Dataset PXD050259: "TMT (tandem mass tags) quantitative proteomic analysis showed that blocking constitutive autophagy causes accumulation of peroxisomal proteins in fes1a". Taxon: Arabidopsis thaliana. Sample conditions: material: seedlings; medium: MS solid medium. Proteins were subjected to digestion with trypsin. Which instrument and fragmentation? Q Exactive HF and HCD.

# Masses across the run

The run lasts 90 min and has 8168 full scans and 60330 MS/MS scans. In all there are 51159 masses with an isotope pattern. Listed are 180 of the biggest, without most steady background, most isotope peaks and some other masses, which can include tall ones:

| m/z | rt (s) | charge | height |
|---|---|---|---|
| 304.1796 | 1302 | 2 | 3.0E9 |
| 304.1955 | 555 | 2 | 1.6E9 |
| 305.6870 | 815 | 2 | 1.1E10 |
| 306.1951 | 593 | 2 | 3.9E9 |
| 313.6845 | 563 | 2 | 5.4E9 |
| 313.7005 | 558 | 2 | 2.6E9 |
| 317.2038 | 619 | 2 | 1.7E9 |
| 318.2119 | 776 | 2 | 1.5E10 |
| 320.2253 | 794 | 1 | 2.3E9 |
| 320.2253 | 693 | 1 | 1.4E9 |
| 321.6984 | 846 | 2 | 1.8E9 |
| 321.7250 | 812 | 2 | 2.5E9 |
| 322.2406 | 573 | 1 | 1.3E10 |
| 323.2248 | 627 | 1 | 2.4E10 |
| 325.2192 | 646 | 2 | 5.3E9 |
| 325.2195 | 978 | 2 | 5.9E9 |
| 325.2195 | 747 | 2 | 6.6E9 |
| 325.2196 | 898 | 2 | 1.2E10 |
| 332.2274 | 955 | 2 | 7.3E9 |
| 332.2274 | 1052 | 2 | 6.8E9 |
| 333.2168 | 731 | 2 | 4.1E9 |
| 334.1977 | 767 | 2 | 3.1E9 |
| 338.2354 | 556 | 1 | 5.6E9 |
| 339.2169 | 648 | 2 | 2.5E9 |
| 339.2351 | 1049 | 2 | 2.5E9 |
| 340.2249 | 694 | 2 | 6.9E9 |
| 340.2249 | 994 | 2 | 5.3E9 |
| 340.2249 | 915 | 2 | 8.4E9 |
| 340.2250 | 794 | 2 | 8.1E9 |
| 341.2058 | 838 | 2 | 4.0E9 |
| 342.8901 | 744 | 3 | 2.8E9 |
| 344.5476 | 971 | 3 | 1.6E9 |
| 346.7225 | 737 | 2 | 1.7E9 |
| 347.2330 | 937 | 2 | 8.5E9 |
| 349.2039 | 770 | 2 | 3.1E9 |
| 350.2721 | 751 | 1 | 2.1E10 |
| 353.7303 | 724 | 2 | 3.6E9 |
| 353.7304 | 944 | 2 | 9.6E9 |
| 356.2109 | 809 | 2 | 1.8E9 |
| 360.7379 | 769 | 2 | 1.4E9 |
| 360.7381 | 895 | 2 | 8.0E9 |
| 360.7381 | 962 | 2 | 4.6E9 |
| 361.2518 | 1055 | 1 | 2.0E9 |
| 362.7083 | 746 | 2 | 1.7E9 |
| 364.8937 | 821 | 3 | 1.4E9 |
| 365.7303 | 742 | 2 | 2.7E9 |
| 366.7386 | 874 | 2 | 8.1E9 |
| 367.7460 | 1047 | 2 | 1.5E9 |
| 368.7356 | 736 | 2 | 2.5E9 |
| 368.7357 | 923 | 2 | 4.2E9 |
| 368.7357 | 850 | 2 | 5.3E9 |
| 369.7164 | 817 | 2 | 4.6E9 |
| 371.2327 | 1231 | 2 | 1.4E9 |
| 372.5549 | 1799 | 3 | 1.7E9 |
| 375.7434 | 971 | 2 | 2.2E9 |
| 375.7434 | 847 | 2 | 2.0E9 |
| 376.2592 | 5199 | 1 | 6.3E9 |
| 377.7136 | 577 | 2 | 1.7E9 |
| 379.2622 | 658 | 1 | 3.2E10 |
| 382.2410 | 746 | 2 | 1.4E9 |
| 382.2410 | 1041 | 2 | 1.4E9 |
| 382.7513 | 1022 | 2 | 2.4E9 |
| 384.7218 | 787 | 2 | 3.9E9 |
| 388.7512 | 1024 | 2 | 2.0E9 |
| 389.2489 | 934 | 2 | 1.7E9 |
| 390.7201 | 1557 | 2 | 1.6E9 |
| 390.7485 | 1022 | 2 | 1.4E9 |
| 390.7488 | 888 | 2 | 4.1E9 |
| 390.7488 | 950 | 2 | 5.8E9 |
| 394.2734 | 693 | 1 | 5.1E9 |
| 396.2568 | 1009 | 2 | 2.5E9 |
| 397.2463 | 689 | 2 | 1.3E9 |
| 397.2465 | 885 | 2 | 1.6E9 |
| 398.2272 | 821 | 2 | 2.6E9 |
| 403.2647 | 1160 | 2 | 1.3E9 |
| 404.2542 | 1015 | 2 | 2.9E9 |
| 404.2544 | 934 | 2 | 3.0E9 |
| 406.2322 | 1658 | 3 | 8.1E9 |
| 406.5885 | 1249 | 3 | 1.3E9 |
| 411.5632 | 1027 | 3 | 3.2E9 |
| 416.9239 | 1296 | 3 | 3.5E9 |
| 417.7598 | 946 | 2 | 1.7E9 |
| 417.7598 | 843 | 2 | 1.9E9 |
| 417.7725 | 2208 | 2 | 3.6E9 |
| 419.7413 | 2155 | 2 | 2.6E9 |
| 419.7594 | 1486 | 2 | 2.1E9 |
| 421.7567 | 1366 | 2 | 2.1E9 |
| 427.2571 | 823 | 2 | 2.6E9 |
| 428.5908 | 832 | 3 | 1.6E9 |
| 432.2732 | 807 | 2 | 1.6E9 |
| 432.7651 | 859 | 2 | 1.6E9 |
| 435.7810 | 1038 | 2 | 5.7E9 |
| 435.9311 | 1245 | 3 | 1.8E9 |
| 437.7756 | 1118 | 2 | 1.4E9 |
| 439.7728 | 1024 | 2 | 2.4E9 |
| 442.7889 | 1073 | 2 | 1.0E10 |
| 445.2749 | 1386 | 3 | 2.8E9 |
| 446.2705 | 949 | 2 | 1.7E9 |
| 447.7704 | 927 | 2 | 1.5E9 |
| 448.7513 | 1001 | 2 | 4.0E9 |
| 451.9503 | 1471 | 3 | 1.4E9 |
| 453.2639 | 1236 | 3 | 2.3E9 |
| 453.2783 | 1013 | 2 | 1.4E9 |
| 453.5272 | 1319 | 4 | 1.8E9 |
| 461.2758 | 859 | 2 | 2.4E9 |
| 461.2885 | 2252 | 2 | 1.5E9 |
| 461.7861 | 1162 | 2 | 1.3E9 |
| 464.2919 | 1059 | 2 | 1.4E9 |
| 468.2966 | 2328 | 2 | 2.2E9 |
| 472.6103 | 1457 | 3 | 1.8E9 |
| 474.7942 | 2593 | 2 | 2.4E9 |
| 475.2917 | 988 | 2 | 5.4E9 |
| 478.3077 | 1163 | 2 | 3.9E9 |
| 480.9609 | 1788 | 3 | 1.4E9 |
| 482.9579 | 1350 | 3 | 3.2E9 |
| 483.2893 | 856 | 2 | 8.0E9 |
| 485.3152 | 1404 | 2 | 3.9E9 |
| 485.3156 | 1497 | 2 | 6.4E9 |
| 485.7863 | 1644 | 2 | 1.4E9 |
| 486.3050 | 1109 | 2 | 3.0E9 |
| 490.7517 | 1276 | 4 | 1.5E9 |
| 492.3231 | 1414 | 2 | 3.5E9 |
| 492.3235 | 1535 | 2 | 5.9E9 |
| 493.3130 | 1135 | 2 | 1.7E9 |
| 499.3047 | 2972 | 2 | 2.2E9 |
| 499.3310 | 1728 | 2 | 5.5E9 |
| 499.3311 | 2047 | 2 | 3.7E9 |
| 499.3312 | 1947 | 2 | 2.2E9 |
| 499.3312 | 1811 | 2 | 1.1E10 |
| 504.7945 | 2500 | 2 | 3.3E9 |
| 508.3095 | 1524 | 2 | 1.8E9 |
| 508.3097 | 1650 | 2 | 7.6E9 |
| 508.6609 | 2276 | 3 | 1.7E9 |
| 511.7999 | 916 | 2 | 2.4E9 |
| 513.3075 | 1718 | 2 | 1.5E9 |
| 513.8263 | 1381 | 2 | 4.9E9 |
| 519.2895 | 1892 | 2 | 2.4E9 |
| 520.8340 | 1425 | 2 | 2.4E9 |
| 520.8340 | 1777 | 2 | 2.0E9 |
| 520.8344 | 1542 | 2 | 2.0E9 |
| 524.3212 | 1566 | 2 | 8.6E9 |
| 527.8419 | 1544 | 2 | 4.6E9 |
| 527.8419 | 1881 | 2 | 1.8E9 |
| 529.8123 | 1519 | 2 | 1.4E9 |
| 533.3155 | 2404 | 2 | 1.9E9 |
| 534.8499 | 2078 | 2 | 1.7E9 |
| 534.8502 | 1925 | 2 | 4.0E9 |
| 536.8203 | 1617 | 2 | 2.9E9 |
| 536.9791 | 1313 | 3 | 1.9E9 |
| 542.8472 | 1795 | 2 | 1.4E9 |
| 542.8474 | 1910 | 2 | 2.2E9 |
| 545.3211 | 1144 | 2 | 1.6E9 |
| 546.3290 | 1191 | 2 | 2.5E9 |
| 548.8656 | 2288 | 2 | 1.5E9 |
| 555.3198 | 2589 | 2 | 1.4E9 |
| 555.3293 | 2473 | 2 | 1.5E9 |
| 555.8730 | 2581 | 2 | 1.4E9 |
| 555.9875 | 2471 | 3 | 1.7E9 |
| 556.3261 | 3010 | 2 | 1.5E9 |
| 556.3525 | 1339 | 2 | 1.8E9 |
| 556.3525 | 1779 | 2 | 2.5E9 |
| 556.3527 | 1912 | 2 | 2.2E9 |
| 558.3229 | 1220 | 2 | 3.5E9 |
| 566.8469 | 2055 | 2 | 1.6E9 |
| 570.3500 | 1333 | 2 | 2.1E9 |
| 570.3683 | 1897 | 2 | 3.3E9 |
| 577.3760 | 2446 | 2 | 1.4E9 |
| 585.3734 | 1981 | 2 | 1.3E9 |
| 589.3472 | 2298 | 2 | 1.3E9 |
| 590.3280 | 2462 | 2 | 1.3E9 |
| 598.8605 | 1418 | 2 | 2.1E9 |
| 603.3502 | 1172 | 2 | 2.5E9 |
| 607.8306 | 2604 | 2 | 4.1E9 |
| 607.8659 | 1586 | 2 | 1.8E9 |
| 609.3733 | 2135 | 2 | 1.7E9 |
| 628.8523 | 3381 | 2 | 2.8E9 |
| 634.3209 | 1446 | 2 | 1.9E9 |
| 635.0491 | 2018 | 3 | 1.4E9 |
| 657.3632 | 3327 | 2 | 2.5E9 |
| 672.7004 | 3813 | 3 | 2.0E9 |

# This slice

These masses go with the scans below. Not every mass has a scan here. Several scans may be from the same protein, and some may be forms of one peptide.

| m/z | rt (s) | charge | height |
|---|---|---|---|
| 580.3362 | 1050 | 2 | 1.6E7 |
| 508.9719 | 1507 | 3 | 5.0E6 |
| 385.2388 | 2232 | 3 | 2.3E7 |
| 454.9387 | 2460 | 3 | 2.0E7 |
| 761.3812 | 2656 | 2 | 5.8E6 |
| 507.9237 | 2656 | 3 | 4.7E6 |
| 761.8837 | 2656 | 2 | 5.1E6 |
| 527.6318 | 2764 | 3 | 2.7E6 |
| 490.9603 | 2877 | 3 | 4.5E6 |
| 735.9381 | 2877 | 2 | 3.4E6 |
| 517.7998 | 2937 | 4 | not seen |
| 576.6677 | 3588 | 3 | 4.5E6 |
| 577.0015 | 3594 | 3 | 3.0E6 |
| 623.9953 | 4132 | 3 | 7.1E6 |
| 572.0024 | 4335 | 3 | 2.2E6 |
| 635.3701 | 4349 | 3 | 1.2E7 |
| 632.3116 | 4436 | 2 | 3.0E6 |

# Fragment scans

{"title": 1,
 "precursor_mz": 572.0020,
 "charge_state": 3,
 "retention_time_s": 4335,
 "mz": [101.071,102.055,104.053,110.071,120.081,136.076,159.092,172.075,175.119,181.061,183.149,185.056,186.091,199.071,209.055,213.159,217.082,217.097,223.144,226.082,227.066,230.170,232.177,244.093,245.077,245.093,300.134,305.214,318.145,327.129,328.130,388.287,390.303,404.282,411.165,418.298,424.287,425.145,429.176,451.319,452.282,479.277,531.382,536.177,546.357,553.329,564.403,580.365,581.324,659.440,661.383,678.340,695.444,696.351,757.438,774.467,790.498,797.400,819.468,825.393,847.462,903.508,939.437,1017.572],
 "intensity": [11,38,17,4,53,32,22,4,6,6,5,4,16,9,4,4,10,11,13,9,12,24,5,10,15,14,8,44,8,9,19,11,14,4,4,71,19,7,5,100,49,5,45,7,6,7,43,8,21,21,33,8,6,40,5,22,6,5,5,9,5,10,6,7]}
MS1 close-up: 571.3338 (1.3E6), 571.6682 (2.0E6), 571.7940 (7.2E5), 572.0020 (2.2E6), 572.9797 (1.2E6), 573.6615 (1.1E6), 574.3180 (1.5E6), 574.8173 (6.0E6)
Potential peptides:
1) [+304.2071]-LLQDENMLK[+304.2071] isolated at M+2 (95%)
2) [+304.2071]-LLQDEN[+0.9840]MLK[+304.2071] isolated at M+1 (5%)
Fragment annotation under the best match: 101.071 is imm(Q), 102.055 is imm(E), 104.053 is imm(M), 305.214 is intact tag, 390.303 is a1, 418.298 is b1, 451.319 is y1, 531.382 is b2, 564.403 is y2, 659.440 is b3, 695.444 is y3, 757.438 is b4-NH3, 774.467 is b4, 903.508 is b5

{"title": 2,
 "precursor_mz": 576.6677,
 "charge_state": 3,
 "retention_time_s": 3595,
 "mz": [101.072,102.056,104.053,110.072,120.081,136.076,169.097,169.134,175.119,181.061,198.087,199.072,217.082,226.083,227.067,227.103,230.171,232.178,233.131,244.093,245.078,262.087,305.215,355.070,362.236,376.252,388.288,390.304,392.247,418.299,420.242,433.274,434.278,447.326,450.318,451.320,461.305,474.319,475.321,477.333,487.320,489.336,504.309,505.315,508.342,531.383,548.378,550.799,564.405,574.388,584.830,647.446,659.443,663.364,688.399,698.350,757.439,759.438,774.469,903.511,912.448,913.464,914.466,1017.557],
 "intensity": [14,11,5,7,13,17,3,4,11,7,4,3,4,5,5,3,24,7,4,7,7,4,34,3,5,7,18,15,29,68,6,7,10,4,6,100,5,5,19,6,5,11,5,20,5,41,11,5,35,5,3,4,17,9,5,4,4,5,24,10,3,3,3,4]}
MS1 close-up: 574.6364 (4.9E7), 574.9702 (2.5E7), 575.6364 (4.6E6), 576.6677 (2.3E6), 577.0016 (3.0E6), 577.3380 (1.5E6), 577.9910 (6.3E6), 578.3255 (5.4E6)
Potential peptides:
1) [+304.2071]-LLQDENM[+15.9949]LK[+304.2071] (99%)
Fragment annotation: 101.072 is imm(Q), 102.056 is imm(E), 104.053 is imm(M), 217.082 is int. DE-CO, 227.067 is int. DE-H2O, 244.093 is int. QD, 245.078 is int. DE, 262.087 is int. NM[+15.9949], 305.215 is intact tag, 390.304 is a1, 418.299 is b1, 451.320 is y1, 531.383 is b2, 564.405 is y2, 647.446 is y3-CH4SO, 659.443 is b3, 757.439 is b4-NH3, 774.469 is b4, 903.511 is b5, 1017.557 is b6

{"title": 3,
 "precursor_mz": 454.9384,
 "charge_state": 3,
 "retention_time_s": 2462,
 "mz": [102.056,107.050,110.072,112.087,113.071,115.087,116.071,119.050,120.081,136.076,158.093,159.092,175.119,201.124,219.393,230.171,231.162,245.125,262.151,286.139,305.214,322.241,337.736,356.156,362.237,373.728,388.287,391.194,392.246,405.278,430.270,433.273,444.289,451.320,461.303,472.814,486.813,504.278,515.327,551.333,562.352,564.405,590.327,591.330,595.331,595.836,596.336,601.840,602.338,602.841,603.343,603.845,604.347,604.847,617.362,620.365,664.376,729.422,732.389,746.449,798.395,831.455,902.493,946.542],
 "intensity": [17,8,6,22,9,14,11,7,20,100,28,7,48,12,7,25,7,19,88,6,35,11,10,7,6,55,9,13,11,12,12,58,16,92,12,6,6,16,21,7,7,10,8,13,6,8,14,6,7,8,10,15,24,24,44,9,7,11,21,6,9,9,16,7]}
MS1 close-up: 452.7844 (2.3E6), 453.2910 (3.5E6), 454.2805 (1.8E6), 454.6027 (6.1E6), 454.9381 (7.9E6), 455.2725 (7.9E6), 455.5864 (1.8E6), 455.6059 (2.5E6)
Potential peptides:
1) [+304.2071]-RAVDLIESR (99%)
Fragment annotation: 102.056 is imm(E), 112.087 is imm(R-NH3), 158.093 is y1-NH3, 175.119 is y1, 231.162 is b1(2+), 245.125 is y2-NH3, 262.151 is y2, 286.139 is int. AVD, 305.214 is intact tag, 373.728 is b4(2+), 391.194 is y3, 430.270 is b5(2+), 486.813 is b6(2+), 504.278 is y4, 515.327 is b2-NH3, 551.333 is b7(2+), 617.362 is y5, 729.422 is b4-NH3, 732.389 is y6, 746.449 is b4, 831.455 is y7, 902.493 is y8

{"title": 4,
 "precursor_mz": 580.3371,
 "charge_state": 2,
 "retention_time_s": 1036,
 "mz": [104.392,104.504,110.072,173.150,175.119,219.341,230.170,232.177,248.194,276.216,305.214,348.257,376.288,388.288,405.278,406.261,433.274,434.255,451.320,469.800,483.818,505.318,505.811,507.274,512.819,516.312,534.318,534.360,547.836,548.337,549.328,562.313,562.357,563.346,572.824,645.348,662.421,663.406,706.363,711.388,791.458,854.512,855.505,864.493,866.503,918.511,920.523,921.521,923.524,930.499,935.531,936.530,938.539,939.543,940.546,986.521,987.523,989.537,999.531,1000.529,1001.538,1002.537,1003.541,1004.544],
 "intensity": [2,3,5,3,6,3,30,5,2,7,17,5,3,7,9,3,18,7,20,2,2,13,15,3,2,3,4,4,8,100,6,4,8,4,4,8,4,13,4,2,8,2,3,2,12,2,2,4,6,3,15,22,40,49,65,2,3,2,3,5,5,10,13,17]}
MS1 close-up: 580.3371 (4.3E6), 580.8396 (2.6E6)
Potential peptides:
1) [+304.2071]-QTRTGHR (50%)
2) another sequence or form (50%)
Fragment annotation: 110.072 is imm(H), 175.119 is y1, 305.214 is intact tag, 405.278 is a1, 433.274 is b1, 516.312 is b2-H2O, 534.318 is b2, 662.421 is a3, 791.458 is b4

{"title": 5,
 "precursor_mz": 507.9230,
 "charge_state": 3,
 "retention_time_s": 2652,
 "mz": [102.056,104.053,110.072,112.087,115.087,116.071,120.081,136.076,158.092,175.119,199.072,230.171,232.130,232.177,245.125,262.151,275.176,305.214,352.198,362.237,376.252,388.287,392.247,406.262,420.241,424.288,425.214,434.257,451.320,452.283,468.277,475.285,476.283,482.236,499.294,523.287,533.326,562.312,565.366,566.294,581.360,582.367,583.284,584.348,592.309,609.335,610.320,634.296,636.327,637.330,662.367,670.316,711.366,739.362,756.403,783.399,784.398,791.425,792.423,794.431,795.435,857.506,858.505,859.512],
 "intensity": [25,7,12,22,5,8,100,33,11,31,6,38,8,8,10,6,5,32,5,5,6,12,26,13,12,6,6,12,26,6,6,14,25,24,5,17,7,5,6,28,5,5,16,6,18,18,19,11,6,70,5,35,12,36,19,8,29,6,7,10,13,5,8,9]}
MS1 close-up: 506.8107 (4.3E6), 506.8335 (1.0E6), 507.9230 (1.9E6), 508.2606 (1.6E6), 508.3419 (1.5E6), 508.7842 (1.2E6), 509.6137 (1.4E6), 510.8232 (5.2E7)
Potential peptides:
1) [+304.2071]-SMSELSTGYSR (99%)
Fragment annotation: 102.056 is imm(E), 104.053 is imm(M), 112.087 is imm(R-NH3), 136.076 is imm(Y), 158.092 is y1-NH3, 175.119 is y1, 245.125 is y2-NH3, 262.151 is y2, 305.214 is intact tag, 392.247 is b1, 425.214 is y3, 482.236 is y4, 523.287 is b2, 583.284 is y5, 592.309 is b3-H2O, 610.320 is b3, 670.316 is y6, 711.366 is a4, 739.362 is b4, 783.399 is y7

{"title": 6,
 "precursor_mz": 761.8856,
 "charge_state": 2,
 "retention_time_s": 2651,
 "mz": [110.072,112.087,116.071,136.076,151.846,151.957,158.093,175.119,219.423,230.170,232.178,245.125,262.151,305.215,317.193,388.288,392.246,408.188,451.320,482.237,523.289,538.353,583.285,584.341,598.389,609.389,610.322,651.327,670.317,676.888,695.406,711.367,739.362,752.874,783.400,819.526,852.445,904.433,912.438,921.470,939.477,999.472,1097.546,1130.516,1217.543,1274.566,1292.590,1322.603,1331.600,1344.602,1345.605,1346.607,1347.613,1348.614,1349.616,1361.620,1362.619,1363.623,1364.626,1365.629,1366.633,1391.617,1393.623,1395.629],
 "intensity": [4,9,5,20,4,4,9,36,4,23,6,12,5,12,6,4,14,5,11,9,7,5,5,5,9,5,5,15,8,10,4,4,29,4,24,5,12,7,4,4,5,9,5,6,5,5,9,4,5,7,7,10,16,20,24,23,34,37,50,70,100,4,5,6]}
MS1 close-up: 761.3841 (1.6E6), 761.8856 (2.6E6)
Potential peptides:
1) [+304.2071]-SMSELSTGYSR isolated at M+1 (99%)
Fragment annotation: 112.087 is imm(R-NH3), 136.076 is imm(Y), 158.093 is y1-NH3, 175.119 is y1, 245.125 is y2-NH3, 262.151 is y2, 305.215 is intact tag, 392.246 is b1, 408.188 is y3-NH3, 482.237 is y4, 523.289 is b2, 583.285 is y5, 610.322 is b3, 670.317 is y6, 711.367 is a4, 739.362 is b4, 752.874 is p-NH3(2+), 783.400 is y7, 852.445 is b5, 912.438 is y8, 921.470 is b6-H2O, 939.477 is b6, 999.472 is y9, 1097.546 is b8, 1130.516 is y10

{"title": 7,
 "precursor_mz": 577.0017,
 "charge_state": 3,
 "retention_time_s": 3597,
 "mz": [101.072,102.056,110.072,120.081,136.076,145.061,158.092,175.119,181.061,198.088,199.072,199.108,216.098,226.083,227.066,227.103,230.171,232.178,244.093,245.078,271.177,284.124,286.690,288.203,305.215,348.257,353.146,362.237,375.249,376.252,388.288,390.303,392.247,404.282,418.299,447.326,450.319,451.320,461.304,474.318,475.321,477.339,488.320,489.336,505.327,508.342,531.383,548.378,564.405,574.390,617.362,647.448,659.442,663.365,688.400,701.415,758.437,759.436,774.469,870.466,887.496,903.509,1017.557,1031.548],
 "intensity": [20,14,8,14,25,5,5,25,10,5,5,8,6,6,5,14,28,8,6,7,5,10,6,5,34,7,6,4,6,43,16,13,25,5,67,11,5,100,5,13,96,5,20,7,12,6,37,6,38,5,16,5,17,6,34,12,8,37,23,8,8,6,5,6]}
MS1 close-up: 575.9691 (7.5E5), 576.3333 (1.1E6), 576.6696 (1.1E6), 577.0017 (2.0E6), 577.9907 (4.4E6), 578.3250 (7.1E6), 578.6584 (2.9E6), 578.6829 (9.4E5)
Potential peptides:
1) [+304.2071]-LLQDENM[+15.9949]LK[+304.2071] isolated at M+1 (99%)
Fragment annotation: 101.072 is imm(Q), 102.056 is imm(E), 305.215 is intact tag, 390.303 is a1, 418.299 is b1, 451.320 is y1, 531.383 is b2, 564.405 is y2, 659.442 is b3, 774.469 is b4, 903.509 is b5, 1017.557 is b6

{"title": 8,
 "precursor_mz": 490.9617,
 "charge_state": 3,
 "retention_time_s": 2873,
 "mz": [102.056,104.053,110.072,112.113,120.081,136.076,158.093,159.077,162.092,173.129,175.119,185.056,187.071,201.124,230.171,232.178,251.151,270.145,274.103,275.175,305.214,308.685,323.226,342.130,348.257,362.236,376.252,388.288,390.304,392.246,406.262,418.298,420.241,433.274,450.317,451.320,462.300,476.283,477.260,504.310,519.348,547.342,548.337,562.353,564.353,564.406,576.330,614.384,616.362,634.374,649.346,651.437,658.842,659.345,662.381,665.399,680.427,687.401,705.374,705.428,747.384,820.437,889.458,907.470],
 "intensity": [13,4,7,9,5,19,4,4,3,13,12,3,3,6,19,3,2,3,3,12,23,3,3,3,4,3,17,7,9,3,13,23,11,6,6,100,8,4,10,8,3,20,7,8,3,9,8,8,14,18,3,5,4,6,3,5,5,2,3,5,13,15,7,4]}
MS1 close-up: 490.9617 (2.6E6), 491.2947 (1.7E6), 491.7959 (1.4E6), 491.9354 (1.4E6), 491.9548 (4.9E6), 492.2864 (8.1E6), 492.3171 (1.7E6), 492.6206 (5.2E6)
Potential peptides:
1) [+304.2071]-IESADSIK[+304.2071] (99%)
Fragment annotation: 102.056 is imm(E), 274.103 is int. SAD, 305.214 is intact tag, 390.304 is a1, 418.298 is b1, 451.320 is y1, 519.348 is a2, 547.342 is b2, 564.406 is y2, 616.362 is b3-H2O, 634.374 is b3, 651.437 is y3, 687.401 is b4-H2O, 820.437 is b5, 889.458 is b6-H2O, 907.470 is b6

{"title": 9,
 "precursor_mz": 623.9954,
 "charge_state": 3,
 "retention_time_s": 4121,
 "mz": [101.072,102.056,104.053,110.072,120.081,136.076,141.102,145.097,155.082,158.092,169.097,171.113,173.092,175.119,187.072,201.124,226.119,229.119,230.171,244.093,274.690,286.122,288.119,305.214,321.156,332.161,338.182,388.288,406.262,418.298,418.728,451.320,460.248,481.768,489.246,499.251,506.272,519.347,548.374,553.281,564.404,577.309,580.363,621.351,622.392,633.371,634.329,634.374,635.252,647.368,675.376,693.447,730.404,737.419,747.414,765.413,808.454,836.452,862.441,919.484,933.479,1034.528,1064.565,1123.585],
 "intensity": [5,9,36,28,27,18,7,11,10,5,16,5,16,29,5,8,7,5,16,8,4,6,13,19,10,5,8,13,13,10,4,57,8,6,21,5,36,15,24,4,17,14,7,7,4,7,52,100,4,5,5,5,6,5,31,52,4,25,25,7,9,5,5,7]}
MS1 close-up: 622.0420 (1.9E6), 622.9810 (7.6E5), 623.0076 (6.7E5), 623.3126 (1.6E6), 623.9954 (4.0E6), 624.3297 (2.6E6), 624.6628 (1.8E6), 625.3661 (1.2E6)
Potential peptides:
1) [+304.2071]-TLDMATADLGAPAYR (99%)
Fragment annotation: 104.053 is imm(M), 136.076 is imm(Y), 141.102 is int. AP-CO, 145.097 is int. AT-CO, 155.082 is int. AT-H2O, 158.092 is y1-NH3, 169.097 is int. AP, 171.113 is int. LG, 173.092 is int. AT, 175.119 is y1, 187.072 is int. AD, 201.124 is int. LD-CO, 226.119 is int. GAP, 229.119 is int. LD, 288.119 is int. TAD, 305.214 is intact tag, 321.156 is y2-NH3, 332.161 is int. PAY, 338.182 is y2, 406.262 is b1, 489.246 is y4-NH3, 506.272 is y4, 519.347 is b2, 553.281 is y11(2+), 577.309 is y5, 634.329 is y6, 634.374 is b3, 737.419 is a4, 747.414 is y7, 765.413 is b4, 808.454 is a5, 836.452 is b5, 862.441 is y8, 919.484 is b6-H2O, 933.479 is y9, 1034.528 is y10

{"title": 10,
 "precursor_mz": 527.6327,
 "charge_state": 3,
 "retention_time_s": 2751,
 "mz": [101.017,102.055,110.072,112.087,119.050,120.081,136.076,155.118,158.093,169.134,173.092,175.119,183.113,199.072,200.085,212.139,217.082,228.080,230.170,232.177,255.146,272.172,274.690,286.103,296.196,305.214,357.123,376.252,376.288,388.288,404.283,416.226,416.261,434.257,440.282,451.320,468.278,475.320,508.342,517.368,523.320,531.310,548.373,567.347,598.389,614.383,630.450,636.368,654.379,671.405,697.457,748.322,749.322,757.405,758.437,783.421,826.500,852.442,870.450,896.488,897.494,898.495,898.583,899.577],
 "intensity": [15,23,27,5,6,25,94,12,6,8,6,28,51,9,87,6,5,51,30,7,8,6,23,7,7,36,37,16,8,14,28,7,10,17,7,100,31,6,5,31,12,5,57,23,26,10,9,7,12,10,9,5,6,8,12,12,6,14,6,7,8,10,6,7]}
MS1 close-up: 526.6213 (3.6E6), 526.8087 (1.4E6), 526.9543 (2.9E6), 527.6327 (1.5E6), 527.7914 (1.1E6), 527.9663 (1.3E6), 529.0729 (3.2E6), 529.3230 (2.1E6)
Potential peptides:
1) [+304.2071]-YVSESYPK[+304.2071] (95%)
Fragment annotation: 102.055 is imm(E), 136.076 is imm(Y), 274.690 is y2(2+), 305.214 is intact tag, 440.282 is a1, 451.320 is y1, 468.278 is b1, 548.373 is y2, 567.347 is b2, 636.368 is b3-H2O, 654.379 is b3, 783.421 is b4, 852.442 is b5-H2O, 870.450 is b5

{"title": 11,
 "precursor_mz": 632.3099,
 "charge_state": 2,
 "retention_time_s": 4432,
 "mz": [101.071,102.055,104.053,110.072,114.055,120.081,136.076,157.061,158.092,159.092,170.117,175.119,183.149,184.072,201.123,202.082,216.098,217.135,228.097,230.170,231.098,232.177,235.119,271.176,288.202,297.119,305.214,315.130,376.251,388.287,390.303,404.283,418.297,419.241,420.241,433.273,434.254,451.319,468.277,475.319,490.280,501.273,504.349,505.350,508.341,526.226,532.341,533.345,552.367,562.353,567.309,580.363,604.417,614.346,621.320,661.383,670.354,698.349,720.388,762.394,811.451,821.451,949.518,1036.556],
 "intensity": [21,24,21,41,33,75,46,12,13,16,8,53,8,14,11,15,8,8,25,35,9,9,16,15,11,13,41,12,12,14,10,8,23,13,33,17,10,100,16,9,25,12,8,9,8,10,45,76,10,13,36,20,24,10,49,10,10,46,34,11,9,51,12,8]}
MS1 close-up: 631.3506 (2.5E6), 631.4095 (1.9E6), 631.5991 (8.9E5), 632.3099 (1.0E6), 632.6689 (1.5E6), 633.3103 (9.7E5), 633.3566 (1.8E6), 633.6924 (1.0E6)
Potential peptides:
1) [+42.0106]-ANSQTVMAMIR (90%)
Fragment annotation: 101.071 is imm(Q), 104.053 is imm(M), 114.055 is b1, 158.092 is y1-NH3, 175.119 is y1, 228.097 is b2, 271.176 is y2-NH3, 288.202 is y2, 297.119 is b3-H2O, 315.130 is b3, 419.241 is y3, 490.280 is y4, 526.226 is b5-H2O, 621.320 is y5, 720.388 is y6

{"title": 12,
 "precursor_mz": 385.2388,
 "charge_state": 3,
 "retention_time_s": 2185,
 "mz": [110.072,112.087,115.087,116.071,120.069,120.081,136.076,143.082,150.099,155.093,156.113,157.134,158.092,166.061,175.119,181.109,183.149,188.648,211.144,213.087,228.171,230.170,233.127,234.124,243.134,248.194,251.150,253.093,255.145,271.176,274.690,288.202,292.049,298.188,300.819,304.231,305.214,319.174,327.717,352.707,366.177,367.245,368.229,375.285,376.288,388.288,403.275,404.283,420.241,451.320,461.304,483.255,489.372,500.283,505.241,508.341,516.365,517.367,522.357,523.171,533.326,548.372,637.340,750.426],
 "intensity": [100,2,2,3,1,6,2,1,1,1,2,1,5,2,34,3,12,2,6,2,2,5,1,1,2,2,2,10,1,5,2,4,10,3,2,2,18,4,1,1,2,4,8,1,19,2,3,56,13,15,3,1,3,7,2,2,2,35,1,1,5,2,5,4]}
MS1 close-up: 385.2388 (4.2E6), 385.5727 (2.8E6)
Potential peptides:
1) [+304.2071]-VLHDPIR (95%)
Fragment annotation: 110.072 is imm(H), 112.087 is imm(R-NH3), 158.092 is y1-NH3, 175.119 is y1, 183.149 is int. PI-CO, 211.144 is int. PI, 213.087 is int. DP, 251.150 is int. LH, 253.093 is int. HD, 271.176 is y2-NH3, 288.202 is y2, 305.214 is intact tag, 319.174 is y5(2+), 327.717 is b3(2+), 366.177 is int. LHD, 367.245 is y3-H2O, 368.229 is y3-NH3, 376.288 is a1, 404.283 is b1, 483.255 is y4-NH3, 489.372 is a2, 500.283 is y4, 517.367 is b2, 637.340 is y5, 750.426 is y6

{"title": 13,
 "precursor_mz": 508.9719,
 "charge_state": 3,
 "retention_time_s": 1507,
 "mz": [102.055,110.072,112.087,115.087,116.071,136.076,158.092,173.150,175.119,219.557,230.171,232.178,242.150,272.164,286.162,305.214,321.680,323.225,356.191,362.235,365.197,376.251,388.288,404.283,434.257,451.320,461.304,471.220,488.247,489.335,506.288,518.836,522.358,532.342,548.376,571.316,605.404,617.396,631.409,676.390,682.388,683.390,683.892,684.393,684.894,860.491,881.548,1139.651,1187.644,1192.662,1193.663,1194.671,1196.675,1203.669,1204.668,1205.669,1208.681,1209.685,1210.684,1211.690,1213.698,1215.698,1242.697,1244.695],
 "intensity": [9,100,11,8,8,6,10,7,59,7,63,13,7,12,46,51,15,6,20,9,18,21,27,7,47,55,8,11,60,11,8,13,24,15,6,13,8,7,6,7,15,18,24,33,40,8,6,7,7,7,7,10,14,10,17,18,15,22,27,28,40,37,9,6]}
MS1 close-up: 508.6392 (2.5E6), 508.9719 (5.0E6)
Potential peptides:
1) [+304.2071]-GK[+304.2071]LEPSER isolated at M+1 (45%)
2) another sequence or form (55%)
Fragment annotation: 102.055 is imm(E), 112.087 is imm(R-NH3), 158.092 is y1-NH3, 175.119 is y1, 305.214 is intact tag, 362.235 is b1, 471.220 is y4-NH3, 488.247 is y4, 518.836 is b4(2+)

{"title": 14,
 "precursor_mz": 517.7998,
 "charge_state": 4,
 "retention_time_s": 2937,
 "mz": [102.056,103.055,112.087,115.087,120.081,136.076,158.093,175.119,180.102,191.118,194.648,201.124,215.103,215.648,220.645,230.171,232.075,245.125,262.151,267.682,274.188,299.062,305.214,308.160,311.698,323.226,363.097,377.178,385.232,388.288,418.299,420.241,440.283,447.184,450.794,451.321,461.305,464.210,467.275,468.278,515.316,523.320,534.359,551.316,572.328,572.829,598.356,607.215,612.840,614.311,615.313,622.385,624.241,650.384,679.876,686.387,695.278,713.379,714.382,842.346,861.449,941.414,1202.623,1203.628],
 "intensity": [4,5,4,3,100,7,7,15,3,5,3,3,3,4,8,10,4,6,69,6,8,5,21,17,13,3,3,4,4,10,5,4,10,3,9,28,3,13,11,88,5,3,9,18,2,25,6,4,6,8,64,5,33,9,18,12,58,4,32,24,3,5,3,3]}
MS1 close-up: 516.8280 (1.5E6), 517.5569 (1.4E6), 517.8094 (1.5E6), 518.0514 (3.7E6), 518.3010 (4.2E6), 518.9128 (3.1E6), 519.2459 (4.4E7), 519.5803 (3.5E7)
Potential peptides: unknown

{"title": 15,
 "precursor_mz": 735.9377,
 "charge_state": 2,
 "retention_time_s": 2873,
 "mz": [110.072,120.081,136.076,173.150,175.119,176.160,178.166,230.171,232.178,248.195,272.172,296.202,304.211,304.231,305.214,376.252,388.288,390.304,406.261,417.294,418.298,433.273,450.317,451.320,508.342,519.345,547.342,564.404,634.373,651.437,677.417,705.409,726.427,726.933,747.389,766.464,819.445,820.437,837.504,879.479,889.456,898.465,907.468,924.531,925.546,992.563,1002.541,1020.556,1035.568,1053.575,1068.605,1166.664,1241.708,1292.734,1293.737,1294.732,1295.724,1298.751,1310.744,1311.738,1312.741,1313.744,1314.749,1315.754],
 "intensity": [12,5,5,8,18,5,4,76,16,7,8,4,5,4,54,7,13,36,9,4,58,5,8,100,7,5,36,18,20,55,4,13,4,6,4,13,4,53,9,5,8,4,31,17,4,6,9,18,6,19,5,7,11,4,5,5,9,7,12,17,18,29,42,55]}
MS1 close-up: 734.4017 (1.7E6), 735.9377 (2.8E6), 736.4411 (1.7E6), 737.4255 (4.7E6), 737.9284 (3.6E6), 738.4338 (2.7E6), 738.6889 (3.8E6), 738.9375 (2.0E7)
The same neutral mass as scan 8, in a different charge state and at about the same time. Recurring here: scan 8's b1, b2, b3, b5, b6, y1, y2 and y3.
Potential peptides:
1) [+304.2071]-IESADSIK[+304.2071] (99%)
Fragment annotation: 305.214 is intact tag, 390.304 is a1, 418.298 is b1, 451.320 is y1, 519.345 is a2, 547.342 is b2, 564.404 is y2, 634.373 is b3, 651.437 is y3, 677.417 is a4, 705.409 is b4, 726.933 is p-H2O(2+), 766.464 is y4, 820.437 is b5, 837.504 is y5, 879.479 is a6, 889.456 is b6-H2O, 907.468 is b6, 924.531 is y6, 992.563 is a7, 1002.541 is b7-H2O, 1020.556 is b7, 1035.568 is y7-H2O, 1053.575 is y7

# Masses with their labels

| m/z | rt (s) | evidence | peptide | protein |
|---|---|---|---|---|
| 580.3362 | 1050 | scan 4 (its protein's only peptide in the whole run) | [+304.2071]-QTRTGHR (uncertain) | Transmembrane protein (A0A654ETF4), if the peptide is right (rests on one peptide) |
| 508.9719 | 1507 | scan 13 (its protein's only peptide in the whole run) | [+304.2071]-GK[+304.2071]LEPSER isolated at M+1 (only a guess) | OVA7, if the peptide is right (rests on one peptide) |
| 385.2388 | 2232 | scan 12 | [+304.2071]-VLHDPIR | CINV1 |
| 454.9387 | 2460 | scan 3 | [+304.2071]-RAVDLIESR | CINV1 |
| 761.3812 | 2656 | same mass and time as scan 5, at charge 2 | [+304.2071]-SMSELSTGYSR | CINV1 |
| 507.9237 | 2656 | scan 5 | [+304.2071]-SMSELSTGYSR | CINV1 |
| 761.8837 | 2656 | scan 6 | [+304.2071]-SMSELSTGYSR isolated at M+1 | CINV1 |
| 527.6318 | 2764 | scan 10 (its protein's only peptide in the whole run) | [+304.2071]-YVSESYPK[+304.2071] | F-actin-capping protein subunit alpha (A0A178VIU0) (rests on one peptide) |
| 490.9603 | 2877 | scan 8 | [+304.2071]-IESADSIK[+304.2071] | PKP3 |
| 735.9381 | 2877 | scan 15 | [+304.2071]-IESADSIK[+304.2071] | PKP3 |
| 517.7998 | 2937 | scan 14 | unlabelled | - |
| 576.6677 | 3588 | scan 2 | [+304.2071]-LLQDENM[+15.9949]LK[+304.2071] | PKP3 |
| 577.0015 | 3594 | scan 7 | [+304.2071]-LLQDENM[+15.9949]LK[+304.2071] isolated at M+1 | PKP3 |
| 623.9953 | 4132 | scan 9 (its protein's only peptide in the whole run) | [+304.2071]-TLDMATADLGAPAYR | OVA7 (rests on one peptide) |
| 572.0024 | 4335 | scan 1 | [+304.2071]-LLQDENMLK[+304.2071] isolated at M+2 | PKP3 |
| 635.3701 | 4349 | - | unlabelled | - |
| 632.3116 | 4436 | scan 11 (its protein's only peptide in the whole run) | [+42.0106]-ANSQTVMAMIR | At3g53970 (rests on one peptide) |

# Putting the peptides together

- Scans 1, 2, 7, 8 and 15: 2 peptides of Plastidial pyruvate kinase 3, chloroplastic (PKP3, Q93Z53). These scans cover residues 315-322 and 530-538 of its 571 residues.
- Scans 3, 5, 6 and 12: 3 peptides of Alkaline/neutral invertase CINV1 (CINV1, Q9LQF2). These scans cover residues 44-54, 177-183 and 473-481 of its 551 residues.